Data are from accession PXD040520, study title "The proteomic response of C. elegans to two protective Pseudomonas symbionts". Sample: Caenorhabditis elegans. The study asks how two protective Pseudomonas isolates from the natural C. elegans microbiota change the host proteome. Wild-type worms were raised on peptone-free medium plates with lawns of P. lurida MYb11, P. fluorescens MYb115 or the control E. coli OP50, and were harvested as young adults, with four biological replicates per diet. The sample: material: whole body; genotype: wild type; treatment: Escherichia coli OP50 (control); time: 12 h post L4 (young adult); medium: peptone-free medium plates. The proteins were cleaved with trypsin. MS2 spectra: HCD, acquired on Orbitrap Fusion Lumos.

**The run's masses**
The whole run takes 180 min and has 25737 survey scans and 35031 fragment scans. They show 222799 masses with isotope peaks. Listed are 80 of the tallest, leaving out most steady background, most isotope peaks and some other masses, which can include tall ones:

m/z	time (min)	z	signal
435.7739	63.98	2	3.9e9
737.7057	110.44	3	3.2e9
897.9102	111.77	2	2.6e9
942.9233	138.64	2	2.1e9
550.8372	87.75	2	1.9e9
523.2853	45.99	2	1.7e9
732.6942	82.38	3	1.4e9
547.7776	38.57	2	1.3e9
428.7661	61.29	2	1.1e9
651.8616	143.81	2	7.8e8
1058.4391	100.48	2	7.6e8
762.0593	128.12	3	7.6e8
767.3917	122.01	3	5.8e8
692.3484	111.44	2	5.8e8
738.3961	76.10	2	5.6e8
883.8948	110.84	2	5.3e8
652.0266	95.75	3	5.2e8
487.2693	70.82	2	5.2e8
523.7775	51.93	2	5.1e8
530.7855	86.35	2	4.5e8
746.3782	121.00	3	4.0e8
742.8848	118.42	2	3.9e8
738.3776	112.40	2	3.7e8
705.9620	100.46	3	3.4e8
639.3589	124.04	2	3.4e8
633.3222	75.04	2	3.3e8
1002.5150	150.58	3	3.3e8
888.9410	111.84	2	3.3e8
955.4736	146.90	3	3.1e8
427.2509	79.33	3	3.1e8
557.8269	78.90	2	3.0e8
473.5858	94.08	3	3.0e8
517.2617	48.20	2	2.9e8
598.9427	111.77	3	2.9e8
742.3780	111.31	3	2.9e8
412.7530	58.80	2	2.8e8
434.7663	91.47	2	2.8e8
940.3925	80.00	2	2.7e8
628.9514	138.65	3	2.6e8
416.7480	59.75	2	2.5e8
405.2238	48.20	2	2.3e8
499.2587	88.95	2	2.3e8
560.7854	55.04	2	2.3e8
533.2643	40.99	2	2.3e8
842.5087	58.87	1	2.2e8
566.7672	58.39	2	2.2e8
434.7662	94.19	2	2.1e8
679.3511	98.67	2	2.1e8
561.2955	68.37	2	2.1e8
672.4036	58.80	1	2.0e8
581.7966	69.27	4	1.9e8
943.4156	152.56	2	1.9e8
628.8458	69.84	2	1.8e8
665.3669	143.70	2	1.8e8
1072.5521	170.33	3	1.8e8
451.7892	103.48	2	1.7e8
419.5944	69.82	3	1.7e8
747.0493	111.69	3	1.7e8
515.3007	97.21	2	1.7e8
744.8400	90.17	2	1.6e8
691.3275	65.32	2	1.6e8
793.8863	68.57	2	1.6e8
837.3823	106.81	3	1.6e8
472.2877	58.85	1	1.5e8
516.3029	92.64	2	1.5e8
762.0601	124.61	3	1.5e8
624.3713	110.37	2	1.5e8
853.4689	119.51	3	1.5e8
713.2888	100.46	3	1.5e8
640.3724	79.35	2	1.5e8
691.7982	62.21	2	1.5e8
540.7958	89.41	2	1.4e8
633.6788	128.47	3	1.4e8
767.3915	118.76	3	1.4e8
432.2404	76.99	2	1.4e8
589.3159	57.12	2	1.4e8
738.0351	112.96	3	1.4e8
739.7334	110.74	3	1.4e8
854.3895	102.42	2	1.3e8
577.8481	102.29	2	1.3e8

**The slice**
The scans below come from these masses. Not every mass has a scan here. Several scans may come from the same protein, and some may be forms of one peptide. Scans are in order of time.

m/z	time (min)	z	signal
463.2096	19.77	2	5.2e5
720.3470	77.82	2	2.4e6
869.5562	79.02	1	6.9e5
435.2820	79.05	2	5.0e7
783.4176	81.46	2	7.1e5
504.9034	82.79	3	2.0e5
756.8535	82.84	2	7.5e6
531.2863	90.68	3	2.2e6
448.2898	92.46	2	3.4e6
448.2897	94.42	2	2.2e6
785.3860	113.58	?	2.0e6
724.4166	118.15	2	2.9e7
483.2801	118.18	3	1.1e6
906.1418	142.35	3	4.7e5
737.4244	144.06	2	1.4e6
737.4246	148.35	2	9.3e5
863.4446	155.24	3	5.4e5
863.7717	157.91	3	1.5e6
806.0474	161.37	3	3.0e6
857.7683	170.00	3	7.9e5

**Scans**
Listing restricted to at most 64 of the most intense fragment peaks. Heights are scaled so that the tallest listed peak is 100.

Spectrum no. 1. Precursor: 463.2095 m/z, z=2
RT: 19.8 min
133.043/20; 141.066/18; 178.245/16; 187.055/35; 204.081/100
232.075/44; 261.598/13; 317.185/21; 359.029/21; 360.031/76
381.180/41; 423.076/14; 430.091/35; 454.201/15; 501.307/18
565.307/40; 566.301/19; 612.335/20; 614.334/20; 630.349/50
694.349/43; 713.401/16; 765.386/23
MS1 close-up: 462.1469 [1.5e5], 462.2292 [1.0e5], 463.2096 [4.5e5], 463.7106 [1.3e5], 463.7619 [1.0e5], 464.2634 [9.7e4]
Leading candidate: C(+57.02)AEAIM(+15.99)SK
Confidence: 0.99
Alternatives: none close
Fragment ions: 133.043 [a1]; 204.081 [a2]; 232.075 [b2]; 317.185 [y3-CH4SO]; 381.180 [y3]; 454.201 [p-H2O++]; 501.307 [y5-CH4SO]; 565.307 [y5]; 630.349 [y6-CH4SO]; 694.349 [y6]; 765.386 [y7]

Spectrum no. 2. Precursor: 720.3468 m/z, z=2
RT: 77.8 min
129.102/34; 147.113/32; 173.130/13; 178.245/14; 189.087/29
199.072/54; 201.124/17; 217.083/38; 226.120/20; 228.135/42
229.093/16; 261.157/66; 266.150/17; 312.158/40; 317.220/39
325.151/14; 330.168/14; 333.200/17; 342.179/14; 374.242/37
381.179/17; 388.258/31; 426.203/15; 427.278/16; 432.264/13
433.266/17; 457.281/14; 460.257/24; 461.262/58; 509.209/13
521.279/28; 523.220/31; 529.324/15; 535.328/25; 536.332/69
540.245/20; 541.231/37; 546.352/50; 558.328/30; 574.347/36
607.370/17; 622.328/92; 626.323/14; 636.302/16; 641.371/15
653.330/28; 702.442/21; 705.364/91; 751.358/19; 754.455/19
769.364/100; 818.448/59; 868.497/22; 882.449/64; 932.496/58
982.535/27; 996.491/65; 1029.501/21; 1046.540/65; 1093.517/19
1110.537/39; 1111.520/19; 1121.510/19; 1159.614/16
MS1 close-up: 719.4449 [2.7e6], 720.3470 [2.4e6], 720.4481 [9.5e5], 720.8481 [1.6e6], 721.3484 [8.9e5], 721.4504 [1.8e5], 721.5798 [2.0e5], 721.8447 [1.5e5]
Leading candidate: ESLNNLM(+15.99)TM(+15.99)LNK
Confidence: 0.99
Alternatives: none close
Fragment ions: 129.102 [y1-H2O]; 147.113 [y1]; 173.130 [int. SL-CO]; 189.087 [a2]; 199.072 [b2-H2O]; 201.124 [int. SL]; 217.083 [b2]; 228.135 [int. LN]; 229.093 [int. NN]; 261.157 [y2]; 312.158 [b3-H2O]; 330.168 [b3]; 342.179 [int. LNN]; 374.242 [y3]; 426.203 [b4-H2O]; 457.281 [y4-CH4SO]; 521.279 [y4]; 540.245 [b5-H2O]; 541.231 [b5-NH3]; 558.328 [y5-CH4SO]; 622.328 [y5]; 653.330 [b6-H2O]; 705.364 [y6-CH4SO]; 751.358 [y6-H2O]; 769.364 [y6]; 818.448 [y7-CH4SO]; 882.449 [y7]; 932.496 [y8-CH4SO]; 996.491 [y8]; 1046.540 [y9-CH4SO]; 1093.517 [y9-NH3]; 1110.537 [y9]

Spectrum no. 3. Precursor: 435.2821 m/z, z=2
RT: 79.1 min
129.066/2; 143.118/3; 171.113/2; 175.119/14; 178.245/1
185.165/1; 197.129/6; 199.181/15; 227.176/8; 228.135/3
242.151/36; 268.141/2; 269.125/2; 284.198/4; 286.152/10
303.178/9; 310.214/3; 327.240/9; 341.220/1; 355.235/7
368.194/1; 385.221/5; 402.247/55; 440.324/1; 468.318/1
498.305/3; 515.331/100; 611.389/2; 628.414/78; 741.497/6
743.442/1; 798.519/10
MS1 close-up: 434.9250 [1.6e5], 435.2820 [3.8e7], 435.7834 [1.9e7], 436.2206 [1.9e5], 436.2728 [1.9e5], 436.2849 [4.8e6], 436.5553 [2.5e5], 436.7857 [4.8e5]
Leading candidate: AGLLIVQR
Confidence: 0.99
Alternatives: none close
Fragment ions: 129.066 [b2]; 143.118 [int. GL-CO]; 171.113 [int. GL]; 175.119 [y1]; 199.181 [int. LL-CO]; 227.176 [int. LL]; 228.135 [int. VQ]; 242.151 [b3]; 284.198 [int. GLL]; 286.152 [y2-NH3]; 303.178 [y2]; 327.240 [a4]; 341.220 [int. IVQ]; 355.235 [b4]; 385.221 [y3-NH3]; 402.247 [y3]; 440.324 [a5]; 468.318 [b5]; 498.305 [y4-NH3]; 515.331 [y4]; 611.389 [y5-NH3]; 628.414 [y5]; 741.497 [y6]; 798.519 [y7]

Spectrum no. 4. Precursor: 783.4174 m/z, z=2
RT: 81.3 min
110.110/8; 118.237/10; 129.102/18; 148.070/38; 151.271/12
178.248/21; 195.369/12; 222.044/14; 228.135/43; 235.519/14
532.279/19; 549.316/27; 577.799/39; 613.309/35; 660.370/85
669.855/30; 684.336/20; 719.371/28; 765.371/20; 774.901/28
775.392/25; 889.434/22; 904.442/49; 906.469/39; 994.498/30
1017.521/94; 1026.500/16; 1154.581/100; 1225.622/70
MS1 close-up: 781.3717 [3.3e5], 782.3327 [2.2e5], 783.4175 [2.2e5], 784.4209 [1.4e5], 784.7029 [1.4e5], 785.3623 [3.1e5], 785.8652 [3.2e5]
Leading candidate: AGVLAHLEDIRDEK
Confidence: 0.99
Alternatives: none close
Fragment ions: 129.102 [y1-H2O]; 228.135 [b3]; 549.316 [b6]; 577.799 [y9++]; 613.309 [y10++]; 660.370 [y5]; 669.855 [y11++]; 774.901 [p-NH3++]; 775.392 [y6]; 904.442 [y7]; 906.469 [b9]; 1017.521 [y8]; 1154.581 [y9]; 1225.622 [y10]

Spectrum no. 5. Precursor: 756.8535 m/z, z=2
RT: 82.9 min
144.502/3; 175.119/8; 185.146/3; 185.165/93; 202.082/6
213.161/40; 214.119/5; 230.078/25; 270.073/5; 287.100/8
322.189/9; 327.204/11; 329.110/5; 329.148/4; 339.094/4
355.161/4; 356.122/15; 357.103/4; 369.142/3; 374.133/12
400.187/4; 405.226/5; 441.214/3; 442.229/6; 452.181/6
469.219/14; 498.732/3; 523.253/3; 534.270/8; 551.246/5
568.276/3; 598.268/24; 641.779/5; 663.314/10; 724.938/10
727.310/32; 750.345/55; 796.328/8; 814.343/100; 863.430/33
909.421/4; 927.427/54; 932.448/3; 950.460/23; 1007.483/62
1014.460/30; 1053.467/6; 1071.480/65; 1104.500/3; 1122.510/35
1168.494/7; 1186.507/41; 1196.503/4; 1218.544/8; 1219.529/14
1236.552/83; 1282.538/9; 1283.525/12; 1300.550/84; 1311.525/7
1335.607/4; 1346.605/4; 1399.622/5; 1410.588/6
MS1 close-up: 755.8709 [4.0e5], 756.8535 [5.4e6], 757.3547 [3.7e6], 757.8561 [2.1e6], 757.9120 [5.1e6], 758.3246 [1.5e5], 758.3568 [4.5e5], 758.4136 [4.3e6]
Leading candidate: LVNDGSLSEEM(+15.99)FR
Confidence: 0.99
Alternatives: none close
Fragment ions: 175.119 [y1]; 185.165 [a2]; 202.082 [int. ND-CO]; 213.161 [b2]; 214.119 [int. VN]; 230.078 [int. ND]; 287.100 [int. NDG]; 322.189 [y2]; 327.204 [b3]; 329.148 [int. VND]; 374.133 [int. NDGS]; 405.226 [y3-CH4SO]; 442.229 [b4]; 498.732 [y8-H2O++]; 534.270 [y4-CH4SO]; 568.276 [b6-H2O]; 598.268 [y4]; 641.779 [y11-H2O++]; 663.314 [y5-CH4SO]; 727.310 [y5]; 750.345 [y6-CH4SO]; 796.328 [y6-H2O]; 814.343 [y6]; 863.430 [y7-CH4SO]; 909.421 [y7-H2O]; 927.427 [y7]; 950.460 [y8-CH4SO]; 1007.483 [y9-CH4SO]; 1014.460 [y8]; 1053.467 [y9-H2O]; 1071.480 [y9]; 1122.510 [y10-CH4SO]; 1168.494 [y10-H2O]; 1186.507 [y10]; 1236.552 [y11-CH4SO]; 1282.538 [y11-H2O]; 1283.525 [y11-NH3]; 1300.550 [y11]; 1399.622 [y12]

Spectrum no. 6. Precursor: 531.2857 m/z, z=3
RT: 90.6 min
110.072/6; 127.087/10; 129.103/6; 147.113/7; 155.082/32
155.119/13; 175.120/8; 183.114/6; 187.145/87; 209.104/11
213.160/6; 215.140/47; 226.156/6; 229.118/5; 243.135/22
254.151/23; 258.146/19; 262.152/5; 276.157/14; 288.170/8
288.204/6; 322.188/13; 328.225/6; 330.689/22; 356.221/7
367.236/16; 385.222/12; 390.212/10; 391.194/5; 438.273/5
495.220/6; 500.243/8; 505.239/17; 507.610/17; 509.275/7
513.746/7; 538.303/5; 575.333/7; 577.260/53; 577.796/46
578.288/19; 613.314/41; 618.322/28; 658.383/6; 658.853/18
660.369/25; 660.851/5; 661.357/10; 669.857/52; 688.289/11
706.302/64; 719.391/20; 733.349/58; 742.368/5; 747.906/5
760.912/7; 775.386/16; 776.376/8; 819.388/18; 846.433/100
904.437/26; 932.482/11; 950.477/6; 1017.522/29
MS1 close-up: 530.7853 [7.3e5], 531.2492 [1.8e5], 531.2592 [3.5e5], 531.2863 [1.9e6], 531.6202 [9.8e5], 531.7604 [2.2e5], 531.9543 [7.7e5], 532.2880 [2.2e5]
Against scan 4, the neutral mass is about 26.02 Da heavier. Recurring here: scan 4's y5, y7, y8, y9++, y10++ and y11++. Shifted by that mass: that scan's b3 to 254.151, b6 to 575.333, b9 to 932.482.
Leading candidate: (+26.02)-AGVLAHLEDIRDEK
Confidence: 0.80
Alternatives: none close
Fragment ions: 110.072 [Imm-H]; 127.087 [a2]; 129.103 [y1-H2O]; 147.113 [y1]; 155.082 [b2]; 226.156 [a3]; 254.151 [b3]; 258.146 [y2-H2O]; 276.157 [y2]; 288.170 [b6++]; 322.188 [int. LAH]; 330.689 [y5++]; 367.236 [b4]; 385.222 [int. DIR]; 438.273 [b5]; 495.220 [int. HLED]; 575.333 [b6]; 577.796 [y9++]; 613.314 [y10++]; 658.853 [b12++]; 660.369 [y5]; 660.851 [y11-H2O++]; 669.857 [y11++]; 719.391 [y12++]; 747.906 [y13++]; 904.437 [y7]; 932.482 [b9]; 1017.522 [y8]

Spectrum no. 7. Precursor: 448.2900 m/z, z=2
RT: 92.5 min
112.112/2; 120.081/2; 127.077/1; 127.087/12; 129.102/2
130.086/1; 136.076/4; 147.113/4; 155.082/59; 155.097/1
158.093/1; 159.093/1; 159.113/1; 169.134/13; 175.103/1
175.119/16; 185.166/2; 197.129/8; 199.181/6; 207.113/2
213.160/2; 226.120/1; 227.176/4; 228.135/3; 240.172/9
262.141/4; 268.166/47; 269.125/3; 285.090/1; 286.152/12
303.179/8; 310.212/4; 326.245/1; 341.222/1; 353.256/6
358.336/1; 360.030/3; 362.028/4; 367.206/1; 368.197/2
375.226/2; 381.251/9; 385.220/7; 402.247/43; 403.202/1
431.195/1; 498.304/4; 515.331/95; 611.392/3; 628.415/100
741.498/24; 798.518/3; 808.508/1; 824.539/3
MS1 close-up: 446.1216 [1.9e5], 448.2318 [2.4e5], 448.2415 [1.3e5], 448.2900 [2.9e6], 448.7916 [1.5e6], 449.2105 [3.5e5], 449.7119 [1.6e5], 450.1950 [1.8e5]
Compared with scan 3, the neutral mass is about 26.02 Da heavier. The peaks in common include that scan's y1, y2, y3, y4, y5, y6 and y7. Shifted by that mass: that scan's b2 to 155.082, b3 to 268.166, b4 to 381.251.
Leading candidate: (+26.02)-AGLLIVQR
Confidence: 0.85
Alternatives: none close
Fragment ions: 127.087 [a2]; 155.082 [b2]; 158.093 [y1-NH3]; 175.119 [y1]; 185.166 [int. IV-CO]; 199.181 [int. LL-CO]; 213.160 [int. IV]; 227.176 [int. LL]; 228.135 [int. VQ]; 240.172 [a3]; 268.166 [b3]; 286.152 [y2-NH3]; 303.179 [y2]; 326.245 [int. LIV]; 341.222 [int. IVQ]; 353.256 [a4]; 381.251 [b4]; 385.220 [y3-NH3]; 402.247 [y3]; 498.304 [y4-NH3]; 515.331 [y4]; 611.392 [y5-NH3]; 628.415 [y5]; 741.498 [y6]; 798.518 [y7]

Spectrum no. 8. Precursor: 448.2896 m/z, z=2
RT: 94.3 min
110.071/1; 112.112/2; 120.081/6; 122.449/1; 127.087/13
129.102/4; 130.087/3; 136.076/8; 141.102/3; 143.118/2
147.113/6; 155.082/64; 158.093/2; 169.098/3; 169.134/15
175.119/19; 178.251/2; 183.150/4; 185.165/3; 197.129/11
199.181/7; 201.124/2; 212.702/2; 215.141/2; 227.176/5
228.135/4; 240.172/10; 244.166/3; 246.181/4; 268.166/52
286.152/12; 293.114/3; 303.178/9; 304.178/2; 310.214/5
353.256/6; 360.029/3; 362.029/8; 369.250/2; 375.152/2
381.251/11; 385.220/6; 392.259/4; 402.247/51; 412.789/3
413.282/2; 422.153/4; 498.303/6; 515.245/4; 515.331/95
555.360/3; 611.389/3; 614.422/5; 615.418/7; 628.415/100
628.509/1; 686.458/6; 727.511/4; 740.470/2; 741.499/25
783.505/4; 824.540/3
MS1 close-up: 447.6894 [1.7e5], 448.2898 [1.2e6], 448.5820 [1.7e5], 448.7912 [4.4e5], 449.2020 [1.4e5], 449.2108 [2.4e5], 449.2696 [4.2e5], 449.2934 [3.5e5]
Same precursor as scan 7, but 2 min later. Shared peaks include that scan's b3, b4, y1, y2, y3, y4, y5 and y6.
Leading candidate: (+26.02)-AGLLIVQR
Confidence: 0.80
Alternatives: none close
Fragment ions: 127.087 [a2]; 155.082 [b2]; 158.093 [y1-NH3]; 175.119 [y1]; 199.181 [int. LL-CO]; 227.176 [int. LL]; 228.135 [int. VQ]; 240.172 [a3]; 268.166 [b3]; 286.152 [y2-NH3]; 303.178 [y2]; 353.256 [a4]; 381.251 [b4]; 385.220 [y3-NH3]; 402.247 [y3]; 498.303 [y4-NH3]; 515.331 [y4]; 611.389 [y5-NH3]; 628.415 [y5]; 741.499 [y6]

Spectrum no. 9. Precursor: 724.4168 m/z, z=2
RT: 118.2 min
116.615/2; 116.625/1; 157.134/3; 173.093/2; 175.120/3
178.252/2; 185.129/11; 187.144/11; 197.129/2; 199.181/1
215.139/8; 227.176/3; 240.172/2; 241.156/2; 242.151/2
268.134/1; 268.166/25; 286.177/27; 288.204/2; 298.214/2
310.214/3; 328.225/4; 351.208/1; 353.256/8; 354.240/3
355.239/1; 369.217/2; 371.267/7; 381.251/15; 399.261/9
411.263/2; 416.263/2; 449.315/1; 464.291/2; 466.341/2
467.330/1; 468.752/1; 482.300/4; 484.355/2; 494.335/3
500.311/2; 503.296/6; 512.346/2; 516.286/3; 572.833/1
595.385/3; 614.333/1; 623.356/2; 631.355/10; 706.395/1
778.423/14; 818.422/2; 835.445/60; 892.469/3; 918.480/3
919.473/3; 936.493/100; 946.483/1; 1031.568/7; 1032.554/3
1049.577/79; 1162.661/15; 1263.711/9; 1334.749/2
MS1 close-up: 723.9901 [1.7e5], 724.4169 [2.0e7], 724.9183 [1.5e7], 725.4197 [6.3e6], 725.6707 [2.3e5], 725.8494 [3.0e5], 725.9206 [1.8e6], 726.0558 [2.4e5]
Leading candidate: LATILTGFQSQIR
Confidence: 0.99
Alternatives: none close
Fragment ions: 157.134 [a2]; 173.093 [int. AT]; 175.120 [y1]; 185.129 [b2]; 187.144 [int. TI-CO]; 197.129 [int. TI-H2O]; 199.181 [int. IL-CO]; 215.139 [int. TI]; 227.176 [int. IL]; 242.151 [int. QI]; 268.166 [b3-H2O]; 286.177 [b3]; 288.204 [y2]; 310.214 [int. TIL-H2O]; 328.225 [int. TIL]; 371.267 [a4]; 381.251 [b4-H2O]; 399.261 [b4]; 416.263 [y3]; 468.752 [y8++]; 494.335 [b5-H2O]; 503.296 [y4]; 512.346 [b5]; 516.286 [y9-H2O++]; 572.833 [y10-H2O++]; 595.385 [b6-H2O]; 614.333 [y5-NH3]; 623.356 [y11-H2O++]; 631.355 [y5]; 778.423 [y6]; 818.422 [y7-NH3]; 835.445 [y7]; 918.480 [y8-H2O]; 919.473 [y8-NH3]; 936.493 [y8]; 1031.568 [y9-H2O]; 1049.577 [y9]; 1162.661 [y10]; 1263.711 [y11]; 1334.749 [y12]

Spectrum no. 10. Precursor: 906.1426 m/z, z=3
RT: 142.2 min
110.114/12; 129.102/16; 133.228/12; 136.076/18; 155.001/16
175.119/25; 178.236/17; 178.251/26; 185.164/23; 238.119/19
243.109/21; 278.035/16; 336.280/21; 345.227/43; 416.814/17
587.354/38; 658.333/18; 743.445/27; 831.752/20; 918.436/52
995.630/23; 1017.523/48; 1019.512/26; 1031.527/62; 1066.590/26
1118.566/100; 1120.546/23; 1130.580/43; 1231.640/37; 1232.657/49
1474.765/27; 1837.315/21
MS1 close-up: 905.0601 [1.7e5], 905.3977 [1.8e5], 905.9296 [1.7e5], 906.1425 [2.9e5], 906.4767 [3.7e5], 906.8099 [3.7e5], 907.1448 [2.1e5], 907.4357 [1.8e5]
Leading candidate: KQSGM(+15.99)IDAALVLNQLTC(+57.02)NGVLEGIR
Confidence: 0.90
Alternatives: none close
Fragment ions: 175.119 [y1]; 243.109 [int. NQ]; 345.227 [y3]; 587.354 [y5]; 743.445 [y7]; 918.436 [b9]; 1017.523 [y9]; 1031.527 [b10]; 1066.590 [b11-CH4SO]; 1118.566 [y10]; 1130.580 [b11]; 1231.640 [y11]

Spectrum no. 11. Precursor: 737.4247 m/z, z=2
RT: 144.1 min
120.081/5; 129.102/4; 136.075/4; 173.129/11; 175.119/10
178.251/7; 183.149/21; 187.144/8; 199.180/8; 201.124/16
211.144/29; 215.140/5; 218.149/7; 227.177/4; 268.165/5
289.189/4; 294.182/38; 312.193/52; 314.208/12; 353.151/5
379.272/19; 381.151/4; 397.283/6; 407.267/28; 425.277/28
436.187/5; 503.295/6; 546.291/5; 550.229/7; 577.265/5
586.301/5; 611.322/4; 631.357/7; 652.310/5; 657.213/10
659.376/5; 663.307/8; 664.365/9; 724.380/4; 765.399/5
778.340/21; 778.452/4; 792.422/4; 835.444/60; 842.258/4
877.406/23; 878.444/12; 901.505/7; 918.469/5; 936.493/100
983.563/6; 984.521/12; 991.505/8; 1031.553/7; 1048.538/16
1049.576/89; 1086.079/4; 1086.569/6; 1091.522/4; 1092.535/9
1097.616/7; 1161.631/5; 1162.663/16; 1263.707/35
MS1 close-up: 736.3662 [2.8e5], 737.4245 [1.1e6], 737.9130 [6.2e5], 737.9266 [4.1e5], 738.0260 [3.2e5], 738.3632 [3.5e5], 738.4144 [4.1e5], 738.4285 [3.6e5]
Against scan 9, this peptide measures about 26.02 Da heavier. Shared peaks include that scan's y1, y4, y5, y7, y8, y9, y10 and y11. Shifted by that mass: scan 9's b2 to 211.144, b3 to 312.193, b4 to 425.277.
Leading candidate: (+26.02)-LATILTGFQSQIR
Confidence: 0.85
Alternatives: none close
Fragment ions: 120.081 [Imm-F]; 175.119 [y1]; 183.149 [a2]; 187.144 [int. TI-CO]; 199.180 [int. IL-CO]; 211.144 [b2]; 215.140 [int. TI]; 227.177 [int. IL]; 294.182 [b3-H2O]; 312.193 [b3]; 397.283 [a4]; 407.267 [b4-H2O]; 425.277 [b4]; 503.295 [y4]; 631.357 [y5]; 835.444 [y7]; 936.493 [y8]; 1049.576 [y9]; 1162.663 [y10]; 1263.707 [y11]

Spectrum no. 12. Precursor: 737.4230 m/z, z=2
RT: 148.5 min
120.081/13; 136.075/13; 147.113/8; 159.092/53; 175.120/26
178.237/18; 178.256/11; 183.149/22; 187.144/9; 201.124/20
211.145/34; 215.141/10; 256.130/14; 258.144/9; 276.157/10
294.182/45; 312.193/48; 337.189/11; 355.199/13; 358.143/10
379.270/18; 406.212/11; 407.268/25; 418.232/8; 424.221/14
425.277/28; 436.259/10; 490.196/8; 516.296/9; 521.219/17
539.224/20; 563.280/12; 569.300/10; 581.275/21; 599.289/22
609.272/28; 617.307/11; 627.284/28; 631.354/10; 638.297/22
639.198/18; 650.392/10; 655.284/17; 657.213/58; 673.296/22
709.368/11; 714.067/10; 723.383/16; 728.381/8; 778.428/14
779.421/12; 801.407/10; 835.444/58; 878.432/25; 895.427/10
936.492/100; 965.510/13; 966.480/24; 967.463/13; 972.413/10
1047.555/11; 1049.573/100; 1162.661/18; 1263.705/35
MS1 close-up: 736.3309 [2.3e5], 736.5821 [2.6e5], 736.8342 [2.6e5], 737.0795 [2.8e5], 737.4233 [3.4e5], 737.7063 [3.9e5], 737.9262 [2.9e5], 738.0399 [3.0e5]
Same precursor as scan 11, but 4 min later. The peaks in common include that scan's b4, y1, y5, y7, y8, y9, y10 and y11.
Leading candidate: (+26.02)-LATILTGFQSQIR
Confidence: 0.80
Alternatives: none close
Fragment ions: 120.081 [Imm-F]; 175.120 [y1]; 183.149 [a2]; 187.144 [int. TI-CO]; 211.145 [b2]; 215.141 [int. TI]; 294.182 [b3-H2O]; 312.193 [b3]; 407.268 [b4-H2O]; 425.277 [b4]; 631.354 [y5]; 778.428 [y6]; 835.444 [y7]; 936.492 [y8]; 1049.573 [y9]; 1162.661 [y10]; 1263.705 [y11]

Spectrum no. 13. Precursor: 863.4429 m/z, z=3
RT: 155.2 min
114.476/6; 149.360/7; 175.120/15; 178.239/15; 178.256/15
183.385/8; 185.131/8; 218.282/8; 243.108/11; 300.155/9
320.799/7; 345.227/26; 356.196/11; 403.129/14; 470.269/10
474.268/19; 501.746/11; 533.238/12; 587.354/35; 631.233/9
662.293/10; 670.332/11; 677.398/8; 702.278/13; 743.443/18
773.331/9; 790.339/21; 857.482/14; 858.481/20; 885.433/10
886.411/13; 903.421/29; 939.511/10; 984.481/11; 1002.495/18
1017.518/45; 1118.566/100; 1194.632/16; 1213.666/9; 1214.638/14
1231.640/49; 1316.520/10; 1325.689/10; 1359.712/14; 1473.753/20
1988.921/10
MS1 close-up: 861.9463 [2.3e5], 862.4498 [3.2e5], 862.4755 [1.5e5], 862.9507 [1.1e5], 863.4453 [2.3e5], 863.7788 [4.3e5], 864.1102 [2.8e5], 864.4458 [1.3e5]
Relative to scan 10, this peptide measures about 128.10 Da lighter. The peaks in common include that scan's y1, y3, y5, y7, y9, y10 and y11. Shifted by that mass: that scan's b9 to 790.339 (b8 here), b10 to 903.421 (b9 here), b11 to 1002.495 (b10 here).
Leading candidate: QSGM(+15.99)IDAALVLNQLTC(+57.02)NGVLEGIR
Confidence: 0.99
Alternatives: none close
Fragment ions: 175.120 [y1]; 185.131 [int. AL]; 243.108 [int. NQ]; 300.155 [int. IDA]; 345.227 [y3]; 356.196 [int. LNQ]; 403.129 [b4-NH3]; 474.268 [y4]; 533.238 [b5]; 587.354 [y5]; 631.233 [b6-NH3]; 702.278 [b7-NH3]; 743.443 [y7]; 790.339 [b8]; 857.482 [y8]; 886.411 [b9-NH3]; 903.421 [b9]; 984.481 [b10-H2O]; 1002.495 [b10]; 1017.518 [y9]; 1118.566 [y10]; 1214.638 [y11-NH3]; 1231.640 [y11]; 1359.712 [y12]; 1473.753 [y13]

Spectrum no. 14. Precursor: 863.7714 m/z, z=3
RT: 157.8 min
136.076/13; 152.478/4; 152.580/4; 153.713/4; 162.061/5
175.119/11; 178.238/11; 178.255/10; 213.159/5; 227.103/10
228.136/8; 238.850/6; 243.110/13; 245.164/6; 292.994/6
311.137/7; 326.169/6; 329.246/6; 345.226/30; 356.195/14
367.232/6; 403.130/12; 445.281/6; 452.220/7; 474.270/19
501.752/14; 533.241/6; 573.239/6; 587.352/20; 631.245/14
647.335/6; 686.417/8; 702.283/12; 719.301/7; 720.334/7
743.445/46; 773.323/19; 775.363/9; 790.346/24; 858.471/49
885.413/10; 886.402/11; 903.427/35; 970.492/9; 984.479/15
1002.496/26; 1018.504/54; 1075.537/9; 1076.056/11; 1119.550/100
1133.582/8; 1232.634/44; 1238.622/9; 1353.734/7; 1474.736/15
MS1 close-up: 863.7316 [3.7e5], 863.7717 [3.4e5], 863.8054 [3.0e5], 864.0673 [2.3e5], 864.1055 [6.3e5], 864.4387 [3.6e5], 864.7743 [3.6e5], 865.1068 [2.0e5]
Relative to scan 13, the neutral mass is about 0.99 Da heavier. The peaks in common include scan 13's b8, b9, b10, y1, y3, y4, y5 and y7. Shifted by that mass: scan 13's y8 to 858.471, y9 to 1018.504, y10 to 1119.550, y11 to 1232.634, y13 to 1474.736.
Leading candidate: QSGM(+15.99)IDAALVLNQLTC(+57.02)N(+0.98)GVLEGIR
Confidence: 0.99
Alternatives: none close
Fragment ions: 175.119 [y1]; 213.159 [int. LV]; 228.136 [int. LN]; 243.110 [int. NQ]; 345.226 [y3]; 356.195 [int. LNQ]; 403.130 [b4-NH3]; 474.270 [y4]; 533.241 [b5]; 587.352 [y5]; 631.245 [b6-NH3]; 686.417 [y6]; 702.283 [b7-NH3]; 719.301 [b7]; 743.445 [y7]; 773.323 [b8-NH3]; 790.346 [b8]; 858.471 [y8]; 885.413 [b9-H2O]; 886.402 [b9-NH3]; 903.427 [b9]; 984.479 [b10-H2O]; 1002.496 [b10]; 1018.504 [y9]; 1119.550 [y10]; 1232.634 [y11]; 1474.736 [y13]

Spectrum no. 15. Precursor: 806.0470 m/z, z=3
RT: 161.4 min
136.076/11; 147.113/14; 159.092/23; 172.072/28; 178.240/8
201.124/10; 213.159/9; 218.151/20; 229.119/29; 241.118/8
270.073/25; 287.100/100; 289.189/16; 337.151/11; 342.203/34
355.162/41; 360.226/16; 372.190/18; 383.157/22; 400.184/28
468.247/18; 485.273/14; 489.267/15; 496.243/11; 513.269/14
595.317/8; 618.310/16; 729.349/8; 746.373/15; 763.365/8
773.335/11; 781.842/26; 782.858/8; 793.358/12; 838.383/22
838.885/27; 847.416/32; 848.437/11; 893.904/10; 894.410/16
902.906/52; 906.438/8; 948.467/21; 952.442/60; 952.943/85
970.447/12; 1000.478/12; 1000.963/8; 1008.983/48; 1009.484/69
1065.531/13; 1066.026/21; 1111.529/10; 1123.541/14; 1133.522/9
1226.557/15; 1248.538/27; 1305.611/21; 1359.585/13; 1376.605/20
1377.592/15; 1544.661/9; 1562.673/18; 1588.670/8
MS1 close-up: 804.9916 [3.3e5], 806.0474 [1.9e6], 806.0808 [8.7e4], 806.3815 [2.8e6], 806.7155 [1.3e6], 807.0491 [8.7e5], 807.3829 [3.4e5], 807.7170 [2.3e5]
Leading candidate: GNDLLVEIWQDYTTQEEAAAK with a sodium ion in place of a proton (+21.982 Da) (unlocalised)
Confidence: 0.90
Alternatives: none close
Fragment ions: 136.076 [Imm-Y]; 147.113 [y1]; 159.092 [Imm-W]; 172.072 [b2]; 201.124 [y2-NH3]; 213.159 [int. LV]; 218.151 [y2]; 229.119 [int. DL]; 270.073 [b3-NH3]; 287.100 [b3]; 289.189 [y3]; 342.203 [int. DLL]; 360.226 [y4]; 372.190 [a4]; 383.157 [b4-NH3]; 400.184 [b4]; 485.273 [a5]; 489.267 [y5]; 496.243 [b5-NH3]; 513.269 [b5]; 595.317 [b6-NH3]; 618.310 [y6]; 729.349 [y7-NH3]; 746.373 [y7]; 773.335 [y13-NH3++]; 781.842 [y13++]; 838.383 [y14++]; 838.885 [y14++ 13C]; 847.416 [y8]; 893.904 [y15-H2O++]; 894.410 [y15-H2O++ 13C]; 902.906 [y15++]; 948.467 [y9]; 952.442 [y16++]; 952.943 [y16++ 13C]; 1000.478 [y17-NH3++]; 1008.983 [y17++]; 1009.484 [y17++ 13C]; 1065.531 [y18++]; 1066.026 [y18++ 13C]; 1111.529 [y10]; 1248.538 [y11]; 1305.611 [b11]; 1359.585 [y12-NH3]; 1376.605 [y12]; 1544.661 [y13-H2O]; 1562.673 [y13]

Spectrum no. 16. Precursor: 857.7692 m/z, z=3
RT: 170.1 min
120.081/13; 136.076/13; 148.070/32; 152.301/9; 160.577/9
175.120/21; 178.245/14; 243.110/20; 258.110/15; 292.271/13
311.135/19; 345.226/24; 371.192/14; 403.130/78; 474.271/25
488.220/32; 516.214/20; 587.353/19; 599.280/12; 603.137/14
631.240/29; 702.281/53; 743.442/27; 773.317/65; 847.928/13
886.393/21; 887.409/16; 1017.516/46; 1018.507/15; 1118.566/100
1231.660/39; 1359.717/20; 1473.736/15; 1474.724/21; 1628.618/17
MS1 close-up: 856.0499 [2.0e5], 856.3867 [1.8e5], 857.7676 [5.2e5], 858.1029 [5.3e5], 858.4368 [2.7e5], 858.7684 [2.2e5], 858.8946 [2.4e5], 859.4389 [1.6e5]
Compared with scan 13, this peptide measures about 17.02 Da lighter. Shared peaks include scan 13's y3, y4, y5, y7, y9, y10, y11 and y12. Shifted by that mass: scan 13's b5 to 516.214, b8 to 773.317, b9 to 886.393.
Leading candidate: (-17.03)-QSGM(+15.99)IDAALVLNQLTC(+57.02)NGVLEGIR
Confidence: 0.99
Alternatives: none close
Fragment ions: 175.120 [y1]; 243.110 [int. NQ]; 258.110 [int. DAA]; 345.226 [y3]; 371.192 [int. IDAA]; 403.130 [b4]; 474.271 [y4]; 488.220 [a5]; 516.214 [b5]; 587.353 [y5]; 631.240 [b6]; 702.281 [b7]; 743.442 [y7]; 773.317 [b8]; 886.393 [b9]; 1017.516 [y9]; 1118.566 [y10]; 1231.660 [y11]; 1359.717 [y12]

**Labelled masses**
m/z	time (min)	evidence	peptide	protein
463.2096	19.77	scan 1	C(+57.02)AEAIM(+15.99)SK	unc-54
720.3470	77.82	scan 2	ESLNNLM(+15.99)TM(+15.99)LNK	unc-54
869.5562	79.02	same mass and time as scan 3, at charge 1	AGLLIVQR	unc-54
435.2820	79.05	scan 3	AGLLIVQR	unc-54
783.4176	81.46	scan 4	AGVLAHLEDIRDEK	unc-54
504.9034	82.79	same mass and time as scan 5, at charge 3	LVNDGSLSEEM(+15.99)FR	unc-54
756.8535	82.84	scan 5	LVNDGSLSEEM(+15.99)FR	unc-54
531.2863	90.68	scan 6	(+26.02)-AGVLAHLEDIRDEK (uncertain)	unc-54, if the peptide is right
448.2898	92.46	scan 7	(+26.02)-AGLLIVQR	unc-54
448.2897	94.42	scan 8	(+26.02)-AGLLIVQR (uncertain)	unc-54, if the peptide is right
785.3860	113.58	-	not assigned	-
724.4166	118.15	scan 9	LATILTGFQSQIR	unc-54
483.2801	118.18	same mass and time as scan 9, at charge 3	LATILTGFQSQIR	unc-54
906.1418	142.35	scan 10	KQSGM(+15.99)IDAALVLNQLTC(+57.02)NGVLEGIR	unc-54 (or a close relative)
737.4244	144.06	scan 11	(+26.02)-LATILTGFQSQIR	unc-54
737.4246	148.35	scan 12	(+26.02)-LATILTGFQSQIR (uncertain)	unc-54, if the peptide is right
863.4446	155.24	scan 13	QSGM(+15.99)IDAALVLNQLTC(+57.02)NGVLEGIR	unc-54 (or a close relative)
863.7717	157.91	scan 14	QSGM(+15.99)IDAALVLNQLTC(+57.02)N(+0.98)GVLEGIR	unc-54 (or a close relative)
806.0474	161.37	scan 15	GNDLLVEIWQDYTTQEEAAAK, carrying a sodium ion in place of a proton (+21.982 Da) at an undetermined site	unc-54
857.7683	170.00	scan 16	(-17.03)-QSGM(+15.99)IDAALVLNQLTC(+57.02)NGVLEGIR	unc-54 (or a close relative)

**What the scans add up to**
- Scans 1, 2, 3, 4, 5, 7, 9, 10, 11, 13, 14, 15 and 16: 9 peptides of Myosin-4 (unc-54, P02566). These scans cover residues 614-634, 660-671, 686-710, 746-766, 776-802 and 818-825 of its 1963 residues. 2 of the peptides could also come from a close relative. Scans 6, 8 and 12 may belong here too.